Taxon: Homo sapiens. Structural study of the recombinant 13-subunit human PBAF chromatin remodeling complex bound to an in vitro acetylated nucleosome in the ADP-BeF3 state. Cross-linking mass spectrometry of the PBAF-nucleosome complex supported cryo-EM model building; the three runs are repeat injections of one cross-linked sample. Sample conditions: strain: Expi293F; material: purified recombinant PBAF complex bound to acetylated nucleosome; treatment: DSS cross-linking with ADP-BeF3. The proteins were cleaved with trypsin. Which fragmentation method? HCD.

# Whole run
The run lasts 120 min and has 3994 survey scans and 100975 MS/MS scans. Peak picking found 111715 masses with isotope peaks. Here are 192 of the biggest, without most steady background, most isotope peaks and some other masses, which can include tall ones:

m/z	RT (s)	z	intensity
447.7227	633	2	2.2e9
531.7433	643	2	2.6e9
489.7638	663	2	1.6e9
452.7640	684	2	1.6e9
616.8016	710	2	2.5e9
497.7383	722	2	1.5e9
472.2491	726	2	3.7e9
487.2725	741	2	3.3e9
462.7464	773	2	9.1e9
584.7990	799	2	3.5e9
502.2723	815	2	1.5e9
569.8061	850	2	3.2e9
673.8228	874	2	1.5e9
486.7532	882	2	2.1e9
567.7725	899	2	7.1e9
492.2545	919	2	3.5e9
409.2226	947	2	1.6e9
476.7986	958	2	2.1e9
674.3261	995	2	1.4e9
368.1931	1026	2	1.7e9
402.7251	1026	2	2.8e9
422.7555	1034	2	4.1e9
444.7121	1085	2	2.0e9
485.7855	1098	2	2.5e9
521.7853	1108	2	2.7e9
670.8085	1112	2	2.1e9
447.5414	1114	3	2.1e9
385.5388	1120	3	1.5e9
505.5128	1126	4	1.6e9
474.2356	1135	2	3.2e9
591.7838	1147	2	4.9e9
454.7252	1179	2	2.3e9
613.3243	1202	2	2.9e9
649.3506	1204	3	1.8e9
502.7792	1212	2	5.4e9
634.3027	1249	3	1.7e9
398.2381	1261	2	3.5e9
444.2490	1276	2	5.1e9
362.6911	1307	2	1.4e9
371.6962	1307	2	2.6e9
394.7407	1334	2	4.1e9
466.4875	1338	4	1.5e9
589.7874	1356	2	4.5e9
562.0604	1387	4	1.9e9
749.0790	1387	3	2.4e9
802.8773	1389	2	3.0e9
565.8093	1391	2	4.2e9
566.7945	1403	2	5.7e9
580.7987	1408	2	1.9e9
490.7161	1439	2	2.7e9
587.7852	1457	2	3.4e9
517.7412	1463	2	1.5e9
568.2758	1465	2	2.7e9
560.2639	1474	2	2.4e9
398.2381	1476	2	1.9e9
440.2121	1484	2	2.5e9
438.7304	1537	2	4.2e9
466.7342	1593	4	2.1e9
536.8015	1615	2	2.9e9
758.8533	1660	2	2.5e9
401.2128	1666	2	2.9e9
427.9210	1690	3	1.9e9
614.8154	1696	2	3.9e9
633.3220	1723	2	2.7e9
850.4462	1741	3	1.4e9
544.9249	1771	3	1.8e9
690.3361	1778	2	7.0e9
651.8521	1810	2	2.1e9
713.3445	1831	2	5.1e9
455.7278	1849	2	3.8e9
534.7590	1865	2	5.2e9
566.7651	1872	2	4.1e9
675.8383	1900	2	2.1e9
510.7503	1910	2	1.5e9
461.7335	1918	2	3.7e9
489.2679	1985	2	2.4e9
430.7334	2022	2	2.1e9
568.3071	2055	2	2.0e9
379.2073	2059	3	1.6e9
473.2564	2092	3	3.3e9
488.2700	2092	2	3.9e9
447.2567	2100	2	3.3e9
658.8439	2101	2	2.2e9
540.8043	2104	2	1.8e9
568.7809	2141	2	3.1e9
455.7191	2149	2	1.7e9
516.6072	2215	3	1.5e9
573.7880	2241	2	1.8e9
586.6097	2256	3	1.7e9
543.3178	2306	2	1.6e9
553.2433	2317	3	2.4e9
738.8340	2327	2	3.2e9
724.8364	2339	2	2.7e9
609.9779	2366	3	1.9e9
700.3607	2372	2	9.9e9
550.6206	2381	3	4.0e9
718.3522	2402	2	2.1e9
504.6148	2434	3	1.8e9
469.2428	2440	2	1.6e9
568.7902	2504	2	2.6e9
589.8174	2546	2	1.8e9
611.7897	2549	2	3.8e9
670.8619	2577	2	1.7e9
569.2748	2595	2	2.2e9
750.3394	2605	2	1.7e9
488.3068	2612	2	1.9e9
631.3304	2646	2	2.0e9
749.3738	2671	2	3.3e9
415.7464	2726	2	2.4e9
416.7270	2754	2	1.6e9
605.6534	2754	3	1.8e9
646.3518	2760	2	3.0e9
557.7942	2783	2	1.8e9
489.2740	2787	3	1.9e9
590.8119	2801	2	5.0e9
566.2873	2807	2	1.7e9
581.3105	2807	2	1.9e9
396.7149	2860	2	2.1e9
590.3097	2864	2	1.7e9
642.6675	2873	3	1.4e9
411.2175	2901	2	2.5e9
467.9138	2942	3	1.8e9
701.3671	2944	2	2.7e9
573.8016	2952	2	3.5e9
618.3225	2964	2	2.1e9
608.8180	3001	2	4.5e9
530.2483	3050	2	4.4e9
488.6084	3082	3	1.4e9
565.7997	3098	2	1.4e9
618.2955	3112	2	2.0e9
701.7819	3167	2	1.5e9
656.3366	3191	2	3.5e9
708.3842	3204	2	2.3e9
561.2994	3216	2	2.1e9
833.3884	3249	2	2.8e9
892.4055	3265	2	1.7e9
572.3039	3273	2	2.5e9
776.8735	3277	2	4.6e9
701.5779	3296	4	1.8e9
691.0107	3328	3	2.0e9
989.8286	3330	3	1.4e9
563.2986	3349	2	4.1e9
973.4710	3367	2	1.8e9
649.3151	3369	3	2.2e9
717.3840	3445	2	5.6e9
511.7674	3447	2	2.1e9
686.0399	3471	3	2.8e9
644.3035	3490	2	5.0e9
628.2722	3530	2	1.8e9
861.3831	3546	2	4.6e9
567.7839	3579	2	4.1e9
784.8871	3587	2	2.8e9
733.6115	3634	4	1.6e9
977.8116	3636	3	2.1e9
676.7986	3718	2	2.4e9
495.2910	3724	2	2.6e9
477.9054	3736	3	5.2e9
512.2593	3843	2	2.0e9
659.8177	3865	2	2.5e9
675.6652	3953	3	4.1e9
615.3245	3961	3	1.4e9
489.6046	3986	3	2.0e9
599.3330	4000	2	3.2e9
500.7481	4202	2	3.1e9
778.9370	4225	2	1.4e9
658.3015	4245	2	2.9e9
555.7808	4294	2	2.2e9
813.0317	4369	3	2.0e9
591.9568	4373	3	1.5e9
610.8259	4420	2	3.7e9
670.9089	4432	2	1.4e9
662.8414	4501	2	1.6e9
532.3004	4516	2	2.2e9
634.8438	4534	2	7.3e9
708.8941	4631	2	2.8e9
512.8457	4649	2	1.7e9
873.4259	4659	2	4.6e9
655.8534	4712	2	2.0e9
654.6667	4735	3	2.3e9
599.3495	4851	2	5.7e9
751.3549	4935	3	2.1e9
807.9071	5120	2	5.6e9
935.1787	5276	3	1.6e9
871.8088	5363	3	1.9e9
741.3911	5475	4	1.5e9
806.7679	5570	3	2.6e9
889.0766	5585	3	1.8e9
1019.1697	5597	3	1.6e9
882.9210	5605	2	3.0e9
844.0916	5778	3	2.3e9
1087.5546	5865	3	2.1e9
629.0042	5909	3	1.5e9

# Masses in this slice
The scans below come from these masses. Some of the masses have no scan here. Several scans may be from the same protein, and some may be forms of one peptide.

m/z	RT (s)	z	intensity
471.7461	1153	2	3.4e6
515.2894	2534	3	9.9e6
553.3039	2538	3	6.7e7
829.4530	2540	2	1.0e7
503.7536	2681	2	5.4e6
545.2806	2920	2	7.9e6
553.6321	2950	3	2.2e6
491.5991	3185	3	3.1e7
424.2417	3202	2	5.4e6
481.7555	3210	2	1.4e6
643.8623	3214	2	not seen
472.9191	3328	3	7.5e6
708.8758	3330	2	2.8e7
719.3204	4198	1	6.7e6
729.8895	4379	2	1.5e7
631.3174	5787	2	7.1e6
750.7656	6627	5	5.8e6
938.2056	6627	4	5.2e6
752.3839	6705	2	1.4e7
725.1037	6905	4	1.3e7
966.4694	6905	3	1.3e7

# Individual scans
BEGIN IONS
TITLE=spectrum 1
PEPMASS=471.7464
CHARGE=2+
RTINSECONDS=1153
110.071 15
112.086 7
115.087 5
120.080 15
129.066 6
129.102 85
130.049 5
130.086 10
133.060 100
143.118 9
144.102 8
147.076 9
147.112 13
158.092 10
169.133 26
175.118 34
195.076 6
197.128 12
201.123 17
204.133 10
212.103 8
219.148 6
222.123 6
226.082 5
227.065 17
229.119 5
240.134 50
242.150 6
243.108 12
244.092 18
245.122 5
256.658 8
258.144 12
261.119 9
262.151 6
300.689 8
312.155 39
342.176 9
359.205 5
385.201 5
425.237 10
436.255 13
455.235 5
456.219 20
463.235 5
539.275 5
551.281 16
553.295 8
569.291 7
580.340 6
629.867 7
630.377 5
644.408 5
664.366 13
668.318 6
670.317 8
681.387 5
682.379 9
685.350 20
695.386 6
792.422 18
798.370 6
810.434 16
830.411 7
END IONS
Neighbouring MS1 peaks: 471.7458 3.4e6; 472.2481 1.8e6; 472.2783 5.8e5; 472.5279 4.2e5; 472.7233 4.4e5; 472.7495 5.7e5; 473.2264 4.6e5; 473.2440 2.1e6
Peak labels:
133.060	y1
261.119	y2
685.350	y6
258.144	b2
569.291	b5
682.379	b6
810.434	b7
243.108	y2-H2O
244.092	y2-NH3
668.318	y6-NH3
240.134	b2-H2O
436.255	b4-H2O
551.281	b5-H2O
664.366	b6-H2O
792.422	b7-H2O
463.235	p-NH3^2+
312.155	int. PVD
425.237	int. PVDL
553.295	int. PVDLQ
Ranked matches:
#1 EKPVDLQN [fairly high]

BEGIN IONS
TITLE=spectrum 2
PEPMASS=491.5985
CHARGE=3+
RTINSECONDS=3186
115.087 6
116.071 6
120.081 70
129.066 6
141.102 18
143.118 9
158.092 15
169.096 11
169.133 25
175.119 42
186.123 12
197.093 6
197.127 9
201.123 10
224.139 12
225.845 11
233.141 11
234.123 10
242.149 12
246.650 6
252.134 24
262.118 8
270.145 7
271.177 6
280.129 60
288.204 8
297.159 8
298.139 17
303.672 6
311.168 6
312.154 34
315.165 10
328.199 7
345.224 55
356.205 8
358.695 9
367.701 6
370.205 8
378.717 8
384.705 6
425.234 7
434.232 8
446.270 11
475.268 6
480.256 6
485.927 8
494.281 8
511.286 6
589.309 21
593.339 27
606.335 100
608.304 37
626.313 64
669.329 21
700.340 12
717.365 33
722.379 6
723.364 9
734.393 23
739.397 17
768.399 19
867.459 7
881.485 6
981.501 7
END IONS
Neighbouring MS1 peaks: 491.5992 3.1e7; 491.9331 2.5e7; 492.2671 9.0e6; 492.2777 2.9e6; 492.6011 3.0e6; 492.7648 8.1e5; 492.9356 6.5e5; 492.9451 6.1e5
Peak labels:
175.119	y1
288.204	y2
345.224	y3
246.650	y4^2+
606.335	y5
303.672	y5^2+
734.393	y6
367.701	y6^2+
315.165	b2
511.286	b4
626.313	b5
739.397	b6
370.205	b6^2+
867.459	b7
434.232	b7^2+
981.501	b8
158.092	y1-NH3
271.177	y2-NH3
328.199	y3-NH3
475.268	y4-NH3
589.309	y5-NH3
717.365	y6-NH3
298.139	b2-NH3
608.304	b5-H2O
485.927	p-NH3^3+
169.133	int. PV-CO
197.127	int. PV
234.123	int. NF-CO
242.149	int. LQ
262.118	int. NF
312.154	int. PVD
120.081	immonium F
Ranked matches:
#1 [+57.0215]-EKPVDLQNFGLR [low]
#2 EK[+57.0215]PVDLQNFGLR [very low]
#3 E[+57.0215]KPVDLQNFGLR [very low]
Too few site-determining ions to place the modification firmly.

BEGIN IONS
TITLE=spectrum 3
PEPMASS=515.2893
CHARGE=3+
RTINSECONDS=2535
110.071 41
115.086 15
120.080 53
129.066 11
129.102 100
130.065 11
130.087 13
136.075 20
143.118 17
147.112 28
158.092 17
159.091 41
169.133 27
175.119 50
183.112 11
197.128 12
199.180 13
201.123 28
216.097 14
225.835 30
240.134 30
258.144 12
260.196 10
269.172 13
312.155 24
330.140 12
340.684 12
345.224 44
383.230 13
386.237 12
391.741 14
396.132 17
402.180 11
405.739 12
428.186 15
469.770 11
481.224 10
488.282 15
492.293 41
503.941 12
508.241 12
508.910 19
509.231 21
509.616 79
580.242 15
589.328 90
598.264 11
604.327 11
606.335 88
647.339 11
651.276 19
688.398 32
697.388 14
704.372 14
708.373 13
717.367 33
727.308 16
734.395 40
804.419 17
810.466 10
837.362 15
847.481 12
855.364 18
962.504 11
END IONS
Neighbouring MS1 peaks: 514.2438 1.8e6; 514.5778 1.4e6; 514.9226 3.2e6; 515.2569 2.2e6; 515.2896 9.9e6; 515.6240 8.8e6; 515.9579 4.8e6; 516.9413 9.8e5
Peak labels:
175.119	y1
345.224	y3
492.293	y4
606.335	y5
734.395	y6
847.481	y7
962.504	y8
258.144	b2
386.237	b3
697.388	b6
810.466	b7
405.739	b7^2+
469.770	b8^2+
158.092	y1-NH3
717.367	y6-NH3
240.134	b2-H2O
340.684	b6-NH3^2+
509.616	p-NH3^3+
312.155	int. PVD
120.080	immonium F
Ranked matches:
#1 KEKPVDLQNFGLR [high]

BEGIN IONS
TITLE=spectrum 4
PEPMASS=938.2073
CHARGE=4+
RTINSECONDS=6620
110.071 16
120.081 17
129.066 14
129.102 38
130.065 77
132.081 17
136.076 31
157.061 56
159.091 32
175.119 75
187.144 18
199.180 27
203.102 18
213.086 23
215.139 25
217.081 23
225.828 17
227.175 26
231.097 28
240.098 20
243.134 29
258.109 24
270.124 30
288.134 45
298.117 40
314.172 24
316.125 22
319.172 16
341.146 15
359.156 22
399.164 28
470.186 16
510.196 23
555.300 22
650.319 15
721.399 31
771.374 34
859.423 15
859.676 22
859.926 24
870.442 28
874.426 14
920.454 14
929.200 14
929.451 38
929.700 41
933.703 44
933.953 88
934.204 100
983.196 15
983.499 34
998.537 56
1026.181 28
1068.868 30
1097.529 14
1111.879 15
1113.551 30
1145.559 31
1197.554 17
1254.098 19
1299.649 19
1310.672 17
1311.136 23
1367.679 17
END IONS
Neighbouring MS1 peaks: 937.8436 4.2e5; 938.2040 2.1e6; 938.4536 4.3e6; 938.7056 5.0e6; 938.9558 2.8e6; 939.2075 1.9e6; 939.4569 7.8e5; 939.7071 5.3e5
Peak labels:
175.119	y1
319.172	y3
555.300	y5
771.374	y7
870.442	y8
998.537	y9
1299.649	y11
650.319	y11^2+
1197.554	y20^2+
1254.098	y21^2+
1026.181	y26^3+
1068.868	y27^3+
1111.879	y28^3+
1145.559	y29^3+
859.423	y29^4+
316.125	b2
298.117	b2-H2O
399.164	b3-H2O
288.134	a2
933.703	p-H2O^4+
933.953	p-NH3^4+
187.144	int. TL-CO
199.180	int. LL-CO
203.102	int. TE-CO
213.086	int. TE-H2O
215.139	int. TL
217.081	int. SE
227.175	int. LL
231.097	int. TE
240.098	int. EQ-H2O
243.134	int. LE
258.109	int. EQ
314.172	int. LEA
341.146	int. TEQ-H2O
359.156	int. TEQ
110.071	immonium H
136.076	immonium Y
159.091	immonium W
859.676	y29^4+ 13C
859.926	y29^4+ 13C2
934.204	p-NH3^4+ 13C
Ranked matches:
#1 EWTEQETLLLLEALEMYKDDWN[+0.9840]KVSEHVGSR [high]

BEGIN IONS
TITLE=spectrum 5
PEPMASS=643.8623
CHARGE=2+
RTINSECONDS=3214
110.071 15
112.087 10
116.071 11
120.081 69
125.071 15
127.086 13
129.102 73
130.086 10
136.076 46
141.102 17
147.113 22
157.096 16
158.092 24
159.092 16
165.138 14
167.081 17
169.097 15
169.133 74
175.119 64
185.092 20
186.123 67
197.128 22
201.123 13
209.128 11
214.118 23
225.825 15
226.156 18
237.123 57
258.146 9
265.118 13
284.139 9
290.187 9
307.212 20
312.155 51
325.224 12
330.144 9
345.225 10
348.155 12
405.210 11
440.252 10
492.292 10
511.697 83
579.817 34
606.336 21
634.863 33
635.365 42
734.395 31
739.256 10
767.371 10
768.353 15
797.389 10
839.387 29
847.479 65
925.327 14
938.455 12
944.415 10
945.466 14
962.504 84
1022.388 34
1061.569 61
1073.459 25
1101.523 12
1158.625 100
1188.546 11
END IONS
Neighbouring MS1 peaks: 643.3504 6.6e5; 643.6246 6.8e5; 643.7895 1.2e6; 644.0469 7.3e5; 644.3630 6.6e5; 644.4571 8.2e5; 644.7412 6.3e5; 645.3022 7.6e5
Compared with scan 3, this peptide measures about 257.14 Da lighter. The peaks in common include that scan's y1, y3, y4, y5, y6, y7 and y8. Shifted by that mass: that scan's b6 to 440.252 (b4 here).
Peak labels:
175.119	y1
345.225	y3
492.292	y4
606.336	y5
734.395	y6
847.479	y7
962.504	y8
1061.569	y9
1158.625	y10
579.817	y10^2+
226.156	b2
325.224	b3
440.252	b4
158.092	y1-NH3
209.128	b2-NH3
307.212	b3-H2O
634.863	p-H2O^2+
169.133	int. PV-CO
197.128	int. PV
312.155	int. PVD
112.087	immonium R-NH3
120.081	immonium F
635.365	p-H2O^2+ 13C
Ranked matches:
#1 KPVDLQNFGLR [high]

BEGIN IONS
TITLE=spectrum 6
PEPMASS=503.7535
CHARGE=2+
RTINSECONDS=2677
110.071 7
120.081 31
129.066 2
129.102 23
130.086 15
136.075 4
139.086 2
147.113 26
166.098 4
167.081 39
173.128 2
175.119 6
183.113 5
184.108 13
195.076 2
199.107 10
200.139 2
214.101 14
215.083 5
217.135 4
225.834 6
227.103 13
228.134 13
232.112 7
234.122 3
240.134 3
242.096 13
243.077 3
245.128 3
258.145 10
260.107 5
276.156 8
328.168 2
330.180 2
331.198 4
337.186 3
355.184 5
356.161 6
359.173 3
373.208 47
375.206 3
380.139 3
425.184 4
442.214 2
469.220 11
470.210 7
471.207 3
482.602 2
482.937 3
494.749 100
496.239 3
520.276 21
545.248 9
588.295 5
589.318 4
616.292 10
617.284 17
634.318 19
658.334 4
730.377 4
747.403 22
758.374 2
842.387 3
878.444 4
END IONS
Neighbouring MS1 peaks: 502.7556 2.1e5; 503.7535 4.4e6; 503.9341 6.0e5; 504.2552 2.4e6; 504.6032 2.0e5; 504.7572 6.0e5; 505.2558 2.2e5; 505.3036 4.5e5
Peak labels:
147.113	y1
276.156	y2
373.208	y3
520.276	y4
634.318	y5
747.403	y6
878.444	y7
260.107	b2
129.102	y1-H2O
130.086	y1-NH3
258.145	y2-H2O
730.377	y6-NH3
242.096	b2-H2O
243.077	b2-NH3
356.161	b3-NH3
469.220	b4-H2O
470.210	b4-NH3
616.292	b5-H2O
842.387	b7-H2O
232.112	a2
494.749	p-H2O^2+
199.107	int. PE-CO
200.139	int. LN-CO
217.135	int. FP-CO
227.103	int. PE
228.134	int. LN
245.128	int. FP
359.173	int. MLN
120.081	immonium F
Ranked matches:
#1 QMLNFPEK [high]

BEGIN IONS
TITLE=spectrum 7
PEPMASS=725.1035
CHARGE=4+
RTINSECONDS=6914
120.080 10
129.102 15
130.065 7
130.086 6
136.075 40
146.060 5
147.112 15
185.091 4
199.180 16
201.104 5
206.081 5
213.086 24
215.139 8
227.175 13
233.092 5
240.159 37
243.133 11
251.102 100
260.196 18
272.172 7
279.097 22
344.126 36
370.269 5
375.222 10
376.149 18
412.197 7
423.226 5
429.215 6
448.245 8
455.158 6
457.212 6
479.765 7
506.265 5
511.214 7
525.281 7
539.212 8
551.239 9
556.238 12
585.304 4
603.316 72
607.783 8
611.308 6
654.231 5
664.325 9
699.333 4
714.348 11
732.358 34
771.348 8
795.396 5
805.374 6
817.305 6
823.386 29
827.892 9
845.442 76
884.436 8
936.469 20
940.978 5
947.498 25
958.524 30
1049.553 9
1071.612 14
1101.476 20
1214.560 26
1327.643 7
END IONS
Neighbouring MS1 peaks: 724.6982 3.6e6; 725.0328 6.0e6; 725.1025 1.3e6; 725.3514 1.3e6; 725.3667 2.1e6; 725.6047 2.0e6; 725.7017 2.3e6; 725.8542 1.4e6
Peak labels:
147.112	y1
805.374	y6
771.348	y12^2+
827.892	y13^2+
884.436	y14^2+
940.978	y15^2+
129.102	y1-H2O
130.086	y1-NH3
136.075	immonium Y
Ranked matches:
#1 EWTEQETLLLLEALEMYKDDWNK [fairly high]

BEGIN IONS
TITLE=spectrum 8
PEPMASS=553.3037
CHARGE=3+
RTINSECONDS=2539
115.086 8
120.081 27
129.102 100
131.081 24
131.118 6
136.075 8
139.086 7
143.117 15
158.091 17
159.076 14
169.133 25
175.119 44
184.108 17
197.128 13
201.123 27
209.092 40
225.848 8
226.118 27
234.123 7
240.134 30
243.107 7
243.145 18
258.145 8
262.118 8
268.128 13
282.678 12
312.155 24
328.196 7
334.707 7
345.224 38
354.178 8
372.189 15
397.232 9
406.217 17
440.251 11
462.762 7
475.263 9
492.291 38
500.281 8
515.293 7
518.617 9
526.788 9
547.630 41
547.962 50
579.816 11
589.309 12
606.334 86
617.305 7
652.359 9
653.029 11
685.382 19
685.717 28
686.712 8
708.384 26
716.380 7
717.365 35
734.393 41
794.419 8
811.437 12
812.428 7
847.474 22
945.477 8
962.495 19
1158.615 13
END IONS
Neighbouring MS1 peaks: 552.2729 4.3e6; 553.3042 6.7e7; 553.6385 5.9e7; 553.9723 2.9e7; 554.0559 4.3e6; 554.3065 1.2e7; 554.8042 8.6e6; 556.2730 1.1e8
Relative to scan 3, the neutral mass is about 114.04 Da heavier. The peaks in common include that scan's y1, y3, y4, y5, y6, y7 and y8. Shifted by that mass, divided by the ion's charge: scan 3's b2 to 372.189 (b3 here), b3 to 500.281 (b4 here), b6 to 811.437 (b7 here), b7^2+ to 462.762 (b8^2+ here), b8^2+ to 526.788 (b9^2+ here).
Peak labels:
175.119	y1
345.224	y3
492.291	y4
606.334	y5
734.393	y6
847.474	y7
962.495	y8
1158.615	y10
579.816	y10^2+
708.384	y12^2+
515.293	y13^3+
243.145	b2
372.189	b3
500.281	b4
811.437	b7
406.217	b7^2+
462.762	b8^2+
526.788	b9^2+
158.091	y1-NH3
328.196	y3-NH3
475.263	y4-NH3
589.309	y5-NH3
717.365	y6-NH3
945.477	y8-NH3
226.118	b2-NH3
354.178	b3-H2O
547.630	p-NH3^3+
169.133	int. PV-CO
197.128	int. PV
234.123	int. NF-CO
240.134	int. KE-H2O
243.107	int. QN
258.145	int. KE
262.118	int. NF
312.155	int. PVD
440.251	int. KPVD
120.081	immonium F
547.962	p-NH3^3+ 13C
Ranked matches:
#1 NKEKPVDLQNFGLR [high]

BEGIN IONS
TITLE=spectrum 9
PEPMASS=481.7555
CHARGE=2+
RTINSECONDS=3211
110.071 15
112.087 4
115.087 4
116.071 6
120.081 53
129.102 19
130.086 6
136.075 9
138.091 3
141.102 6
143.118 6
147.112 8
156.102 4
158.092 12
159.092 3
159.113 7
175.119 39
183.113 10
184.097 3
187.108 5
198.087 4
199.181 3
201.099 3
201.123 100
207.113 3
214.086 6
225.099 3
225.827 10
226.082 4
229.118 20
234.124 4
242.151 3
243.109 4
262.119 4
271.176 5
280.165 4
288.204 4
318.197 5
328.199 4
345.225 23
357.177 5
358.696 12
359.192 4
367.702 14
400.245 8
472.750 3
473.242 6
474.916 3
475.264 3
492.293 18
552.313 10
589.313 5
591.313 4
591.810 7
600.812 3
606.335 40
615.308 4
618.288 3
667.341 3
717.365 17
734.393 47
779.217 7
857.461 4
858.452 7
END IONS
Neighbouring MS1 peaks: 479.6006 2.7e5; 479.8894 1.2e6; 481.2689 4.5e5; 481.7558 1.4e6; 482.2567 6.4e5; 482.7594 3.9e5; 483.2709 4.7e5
Relative to scan 5, this peptide measures about 324.21 Da lighter. Shared peaks include that scan's y1, y3, y4, y5 and y6.
Peak labels:
175.119	y1
288.204	y2
345.225	y3
492.293	y4
606.335	y5
734.393	y6
367.702	y6^2+
229.118	b2
357.177	b3
618.288	b5
158.092	y1-NH3
271.176	y2-NH3
328.199	y3-NH3
475.264	y4-NH3
589.313	y5-NH3
717.365	y6-NH3
201.123	a2
472.750	p-H2O^2+
473.242	p-NH3^2+
234.124	int. NF-CO
242.151	int. LQ
243.109	int. QN
262.119	int. NF
112.087	immonium R-NH3
120.081	immonium F
Ranked matches:
#1 DLQNFGLR [high]

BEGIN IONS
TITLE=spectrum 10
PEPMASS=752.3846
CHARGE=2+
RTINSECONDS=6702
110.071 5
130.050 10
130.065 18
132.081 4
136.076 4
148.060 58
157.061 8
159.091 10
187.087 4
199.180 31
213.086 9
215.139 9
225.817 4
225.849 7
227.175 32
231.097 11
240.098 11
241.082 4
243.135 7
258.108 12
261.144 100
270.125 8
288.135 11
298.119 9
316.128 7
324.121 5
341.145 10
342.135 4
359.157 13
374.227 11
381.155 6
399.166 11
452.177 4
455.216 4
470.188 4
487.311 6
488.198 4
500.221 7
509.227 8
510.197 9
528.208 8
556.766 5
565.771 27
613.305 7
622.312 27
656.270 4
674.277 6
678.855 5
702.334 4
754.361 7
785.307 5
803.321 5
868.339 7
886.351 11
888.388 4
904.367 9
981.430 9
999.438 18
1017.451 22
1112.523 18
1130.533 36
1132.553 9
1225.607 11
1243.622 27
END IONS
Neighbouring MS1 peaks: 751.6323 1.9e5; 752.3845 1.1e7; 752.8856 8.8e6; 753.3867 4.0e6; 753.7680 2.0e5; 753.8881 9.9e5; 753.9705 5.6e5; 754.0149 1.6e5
Peak labels:
148.060	y1
261.144	y2
374.227	y3
487.311	y4
316.128	b2
674.277	b5
803.321	b6
904.367	b7
1017.451	b8
1130.533	b9
1243.622	b10
130.050	y1-H2O
243.135	y2-H2O
298.119	b2-H2O
399.166	b3-H2O
528.208	b4-H2O
656.270	b5-H2O
785.307	b6-H2O
886.351	b7-H2O
999.438	b8-H2O
1112.523	b9-H2O
1225.607	b10-H2O
288.135	a2
199.180	int. LL-CO
213.086	int. TE-H2O
215.139	int. TL
227.175	int. LL
231.097	int. TE
240.098	int. EQ-H2O
258.108	int. EQ
341.145	int. TEQ-H2O
359.157	int. TEQ
488.198	int. TEQE
159.091	immonium W
Ranked matches:
#1 EWTEQETLLLLE [fairly high]

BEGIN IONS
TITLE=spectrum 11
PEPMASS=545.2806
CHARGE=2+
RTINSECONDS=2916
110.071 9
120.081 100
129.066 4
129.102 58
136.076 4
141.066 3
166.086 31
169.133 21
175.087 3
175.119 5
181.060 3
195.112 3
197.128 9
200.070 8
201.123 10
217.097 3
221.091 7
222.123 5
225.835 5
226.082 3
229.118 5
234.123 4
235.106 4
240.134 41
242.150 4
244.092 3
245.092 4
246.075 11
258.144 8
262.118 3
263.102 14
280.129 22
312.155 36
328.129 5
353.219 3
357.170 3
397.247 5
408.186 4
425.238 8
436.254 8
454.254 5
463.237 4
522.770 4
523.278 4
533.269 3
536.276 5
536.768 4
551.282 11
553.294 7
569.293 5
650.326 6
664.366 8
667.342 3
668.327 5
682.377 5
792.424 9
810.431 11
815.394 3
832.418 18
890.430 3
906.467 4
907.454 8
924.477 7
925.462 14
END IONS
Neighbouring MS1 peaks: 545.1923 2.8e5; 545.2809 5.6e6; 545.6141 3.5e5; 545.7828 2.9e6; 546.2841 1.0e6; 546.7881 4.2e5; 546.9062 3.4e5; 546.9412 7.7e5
Compared with scan 1, this peptide measures about 147.07 Da heavier. The peaks in common include scan 1's b2, b5, b6 and b7. Shifted by that mass: that scan's y1 to 280.129 (y2 here), y2 to 408.186 (y3 here), y6 to 832.418 (y7 here).
Peak labels:
166.086	y1
280.129	y2
408.186	y3
832.418	y7
258.144	b2
569.293	b5
682.377	b6
810.431	b7
924.477	b8
262.118	y2-H2O
263.102	y2-NH3
815.394	y7-NH3
240.134	b2-H2O
436.254	b4-H2O
551.282	b5-H2O
664.366	b6-H2O
792.424	b7-H2O
906.467	b8-H2O
907.454	b8-NH3
536.276	p-H2O^2+
536.768	p-NH3^2+
169.133	int. PV-CO
197.128	int. PV
201.123	int. DL-CO
229.118	int. DL
242.150	int. LQ
312.155	int. PVD
425.238	int. PVDL
553.294	int. PVDLQ
667.342	int. PVDLQN
120.081	immonium F
Ranked matches:
#1 EKPVDLQNF [high]

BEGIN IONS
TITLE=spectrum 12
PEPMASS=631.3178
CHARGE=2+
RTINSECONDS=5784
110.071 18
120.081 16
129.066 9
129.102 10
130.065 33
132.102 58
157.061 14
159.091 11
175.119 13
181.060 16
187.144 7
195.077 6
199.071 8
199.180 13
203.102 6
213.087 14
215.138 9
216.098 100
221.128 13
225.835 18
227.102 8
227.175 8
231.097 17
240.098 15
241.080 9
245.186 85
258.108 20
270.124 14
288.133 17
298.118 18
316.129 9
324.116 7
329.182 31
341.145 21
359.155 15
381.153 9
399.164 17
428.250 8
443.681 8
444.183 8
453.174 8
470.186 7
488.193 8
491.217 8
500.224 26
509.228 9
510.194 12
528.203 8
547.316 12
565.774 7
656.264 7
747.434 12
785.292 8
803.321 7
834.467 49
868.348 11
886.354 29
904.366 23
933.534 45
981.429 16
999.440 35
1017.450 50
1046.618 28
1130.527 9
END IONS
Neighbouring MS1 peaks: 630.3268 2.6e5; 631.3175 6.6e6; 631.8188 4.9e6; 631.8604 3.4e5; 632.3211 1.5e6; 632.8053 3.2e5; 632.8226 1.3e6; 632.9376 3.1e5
Compared with scan 10, this peptide measures about 242.13 Da lighter. Recurring here: scan 10's b2, b6, b7, b8 and b9. Moved by the same mass: that scan's y4 to 245.186 (y2 here).
Peak labels:
132.102	y1
245.186	y2
316.129	b2
803.321	b6
904.366	b7
1017.450	b8
1130.527	b9
227.175	y2-H2O
298.118	b2-H2O
399.164	b3-H2O
528.203	b4-H2O
656.264	b5-H2O
886.354	b7-H2O
999.440	b8-H2O
288.133	a2
341.145	int. TEQ-H2O
359.155	int. TEQ
159.091	immonium W
Ranked matches:
#1 EWTEQETLLL [high]

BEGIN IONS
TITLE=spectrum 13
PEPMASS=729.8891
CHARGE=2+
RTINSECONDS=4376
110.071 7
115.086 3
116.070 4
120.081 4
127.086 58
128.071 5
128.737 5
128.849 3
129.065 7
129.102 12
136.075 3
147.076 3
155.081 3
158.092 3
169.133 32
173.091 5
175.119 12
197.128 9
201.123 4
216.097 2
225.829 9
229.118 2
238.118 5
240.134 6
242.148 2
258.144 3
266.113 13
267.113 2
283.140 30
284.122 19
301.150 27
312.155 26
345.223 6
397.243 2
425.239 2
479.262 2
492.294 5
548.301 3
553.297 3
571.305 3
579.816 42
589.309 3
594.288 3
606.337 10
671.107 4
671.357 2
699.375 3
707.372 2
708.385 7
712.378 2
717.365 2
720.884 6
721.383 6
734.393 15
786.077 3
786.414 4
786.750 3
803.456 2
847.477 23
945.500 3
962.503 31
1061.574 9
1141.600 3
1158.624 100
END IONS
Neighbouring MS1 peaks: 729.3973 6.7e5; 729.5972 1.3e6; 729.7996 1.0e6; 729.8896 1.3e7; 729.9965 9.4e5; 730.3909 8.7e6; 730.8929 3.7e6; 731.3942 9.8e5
Relative to scan 3, this peptide measures about 85.08 Da lighter. Recurring here: that scan's y1, y3, y4, y5, y6, y7 and y8. Moved by the same mass: that scan's b3 to 301.150 (b2 here).
Peak labels:
175.119	y1
345.223	y3
492.294	y4
606.337	y5
734.393	y6
847.477	y7
962.503	y8
1061.574	y9
1158.624	y10
579.816	y10^2+
301.150	b2
158.092	y1-NH3
589.309	y5-NH3
717.365	y6-NH3
1141.600	y10-NH3
571.305	y10-NH3^2+
283.140	b2-H2O
284.122	b2-NH3
479.262	b4-H2O
594.288	b5-H2O
707.372	b6-H2O
720.884	p-H2O^2+
169.133	int. PV-CO
197.128	int. PV
201.123	int. DL-CO
229.118	int. DL
242.148	int. LQ
312.155	int. PVD
425.239	int. PVDL
553.297	int. PVDLQ
120.081	immonium F
721.383	p-H2O^2+ 13C
Ranked matches:
#1 EK[+43.0058]PVDLQNFGLR [medium]
#2 [+43.0058]-EKPVDLQNFGLR [very low]
Too few site-determining ions to place the modification firmly.

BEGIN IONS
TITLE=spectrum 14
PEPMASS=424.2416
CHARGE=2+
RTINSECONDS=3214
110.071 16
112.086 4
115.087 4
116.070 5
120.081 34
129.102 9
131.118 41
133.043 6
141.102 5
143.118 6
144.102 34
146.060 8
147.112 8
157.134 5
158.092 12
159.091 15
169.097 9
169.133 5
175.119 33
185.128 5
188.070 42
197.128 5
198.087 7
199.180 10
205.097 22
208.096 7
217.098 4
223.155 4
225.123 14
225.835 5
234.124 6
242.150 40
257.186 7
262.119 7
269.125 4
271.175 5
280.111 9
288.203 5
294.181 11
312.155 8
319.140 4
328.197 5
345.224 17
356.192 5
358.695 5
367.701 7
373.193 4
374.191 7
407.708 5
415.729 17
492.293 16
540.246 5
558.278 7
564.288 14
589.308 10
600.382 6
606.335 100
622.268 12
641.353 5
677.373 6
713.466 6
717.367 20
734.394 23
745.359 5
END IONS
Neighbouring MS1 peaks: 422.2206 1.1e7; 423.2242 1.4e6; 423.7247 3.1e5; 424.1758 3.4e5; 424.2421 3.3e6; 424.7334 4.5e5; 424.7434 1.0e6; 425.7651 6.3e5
Compared with scan 9, the neutral mass is about 115.03 Da lighter. Recurring here: scan 9's y1, y2, y3, y4, y5, y6 and y6^2+. Shifted by that mass: scan 9's b3 to 242.150 (b2 here).
Peak labels:
175.119	y1
288.203	y2
345.224	y3
492.293	y4
606.335	y5
734.394	y6
367.701	y6^2+
242.150	b2
356.192	b3
158.092	y1-NH3
271.175	y2-NH3
589.308	y5-NH3
717.367	y6-NH3
225.123	b2-NH3
328.197	a3
415.729	p-NH3^2+
205.097	int. FG
234.124	int. NF-CO
262.119	int. NF
319.140	int. NFG
112.086	immonium R-NH3
120.081	immonium F
Ranked matches:
#1 LQNFGLR [high]

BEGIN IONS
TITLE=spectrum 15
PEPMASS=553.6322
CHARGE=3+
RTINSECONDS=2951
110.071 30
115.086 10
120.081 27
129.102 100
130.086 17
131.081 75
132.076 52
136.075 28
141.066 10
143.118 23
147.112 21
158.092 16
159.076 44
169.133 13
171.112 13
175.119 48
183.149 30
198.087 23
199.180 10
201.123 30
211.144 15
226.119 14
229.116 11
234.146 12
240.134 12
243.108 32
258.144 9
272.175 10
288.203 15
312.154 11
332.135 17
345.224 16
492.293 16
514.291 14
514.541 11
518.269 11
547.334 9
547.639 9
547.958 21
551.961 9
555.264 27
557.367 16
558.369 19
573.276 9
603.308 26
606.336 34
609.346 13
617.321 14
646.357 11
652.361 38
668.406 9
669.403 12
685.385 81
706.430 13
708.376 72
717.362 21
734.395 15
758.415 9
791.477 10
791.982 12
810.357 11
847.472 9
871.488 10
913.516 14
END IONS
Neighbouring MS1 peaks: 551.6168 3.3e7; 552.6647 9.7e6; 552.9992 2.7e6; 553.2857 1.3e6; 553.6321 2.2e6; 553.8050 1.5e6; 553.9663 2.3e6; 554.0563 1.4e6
Against scan 8, the neutral mass is about 0.99 Da heavier. Shared peaks include that scan's y1, y3, y4, y5, y6 and y7.
Peak labels:
175.119	y1
288.203	y2
345.224	y3
492.293	y4
606.336	y5
734.395	y6
847.472	y7
158.092	y1-NH3
717.362	y6-NH3
226.119	b2-H2O
547.958	p-NH3^3+
312.154	int. PVD
120.081	immonium F
Ranked matches:
#1 N[+0.9840]KEKPVDLQNFGLR [fairly high]

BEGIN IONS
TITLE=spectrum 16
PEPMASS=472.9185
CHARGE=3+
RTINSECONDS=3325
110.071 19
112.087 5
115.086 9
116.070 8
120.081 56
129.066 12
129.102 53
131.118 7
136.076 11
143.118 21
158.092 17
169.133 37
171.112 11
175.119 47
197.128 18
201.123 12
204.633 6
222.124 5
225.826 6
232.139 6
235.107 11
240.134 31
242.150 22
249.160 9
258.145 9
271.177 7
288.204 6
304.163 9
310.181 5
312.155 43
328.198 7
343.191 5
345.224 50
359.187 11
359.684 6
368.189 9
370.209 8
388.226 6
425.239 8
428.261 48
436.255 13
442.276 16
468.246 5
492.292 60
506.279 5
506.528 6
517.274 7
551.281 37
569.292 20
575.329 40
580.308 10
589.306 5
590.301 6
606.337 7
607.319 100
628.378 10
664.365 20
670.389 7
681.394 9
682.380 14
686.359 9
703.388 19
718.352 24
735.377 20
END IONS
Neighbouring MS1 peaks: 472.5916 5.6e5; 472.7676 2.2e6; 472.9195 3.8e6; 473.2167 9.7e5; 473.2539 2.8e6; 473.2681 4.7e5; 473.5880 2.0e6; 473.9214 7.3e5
Against scan 15, this peptide measures about 242.14 Da lighter. Recurring here: scan 15's y1, y2, y3 and y4.
Peak labels:
175.119	y1
288.204	y2
345.224	y3
492.292	y4
607.319	y5
304.163	y5^2+
735.377	y6
368.189	y6^2+
580.308	y10^2+
258.145	b2
569.292	b5
682.380	b6
158.092	y1-NH3
271.177	y2-NH3
328.198	y3-NH3
718.352	y6-NH3
240.134	b2-H2O
436.255	b4-H2O
551.281	b5-H2O
664.365	b6-H2O
143.118	int. GL-CO
169.133	int. PV-CO
171.112	int. GL
197.128	int. PV
242.150	int. LQ
312.155	int. PVD
425.239	int. PVDL
112.087	immonium R-NH3
120.081	immonium F
Ranked matches:
#1 EKPVDLQN[+0.9840]FGLR [high]

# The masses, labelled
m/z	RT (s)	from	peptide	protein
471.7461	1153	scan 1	EKPVDLQN	SMARCC1
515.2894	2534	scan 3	KEKPVDLQNFGLR	SMARCC1
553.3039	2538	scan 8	NKEKPVDLQNFGLR	SMARCC1
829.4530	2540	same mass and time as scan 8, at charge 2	NKEKPVDLQNFGLR	SMARCC1
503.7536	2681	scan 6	QMLNFPEK	SMARCC1
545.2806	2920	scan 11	EKPVDLQNF	SMARCC1
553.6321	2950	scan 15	N[+0.9840]KEKPVDLQNFGLR	SMARCC1
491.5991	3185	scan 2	[+57.0215]-EKPVDLQNFGLR (only a guess)	SMARCC1, if the peptide is right
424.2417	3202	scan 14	LQNFGLR	SMARCC1
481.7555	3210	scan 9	DLQNFGLR	SMARCC1
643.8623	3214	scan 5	KPVDLQNFGLR	SMARCC1
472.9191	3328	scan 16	EKPVDLQN[+0.9840]FGLR	SMARCC1
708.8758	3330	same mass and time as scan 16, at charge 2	EKPVDLQN[+0.9840]FGLR	SMARCC1
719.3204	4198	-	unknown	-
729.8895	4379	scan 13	EK[+43.0058]PVDLQNFGLR (site uncertain)	SMARCC1
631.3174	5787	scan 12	EWTEQETLLL	SMARCC1 (or a close relative)
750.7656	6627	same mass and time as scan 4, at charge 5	EWTEQETLLLLEALEMYKDDWN[+0.9840]KVSEHVGSR	SMARCC1 (or a close relative)
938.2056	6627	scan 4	EWTEQETLLLLEALEMYKDDWN[+0.9840]KVSEHVGSR	SMARCC1 (or a close relative)
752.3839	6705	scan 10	EWTEQETLLLLE	SMARCC1 (or a close relative)
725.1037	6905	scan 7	EWTEQETLLLLEALEMYKDDWNK	SMARCC1 (or a close relative)
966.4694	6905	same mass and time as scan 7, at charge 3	EWTEQETLLLLEALEMYKDDWNK	SMARCC1 (or a close relative)

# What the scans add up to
- Scans 1, 3, 4, 5, 6, 7, 8, 9, 10, 11, 12, 13, 14, 15 and 16: 13 peptides of SWI/SNF complex subunit SMARCC1 (SMARCC1, Q92922). These scans cover residues 581-602 and 622-652 of its 1105 residues. 4 of the peptides could also come from a close relative. Scan 2 may belong here too.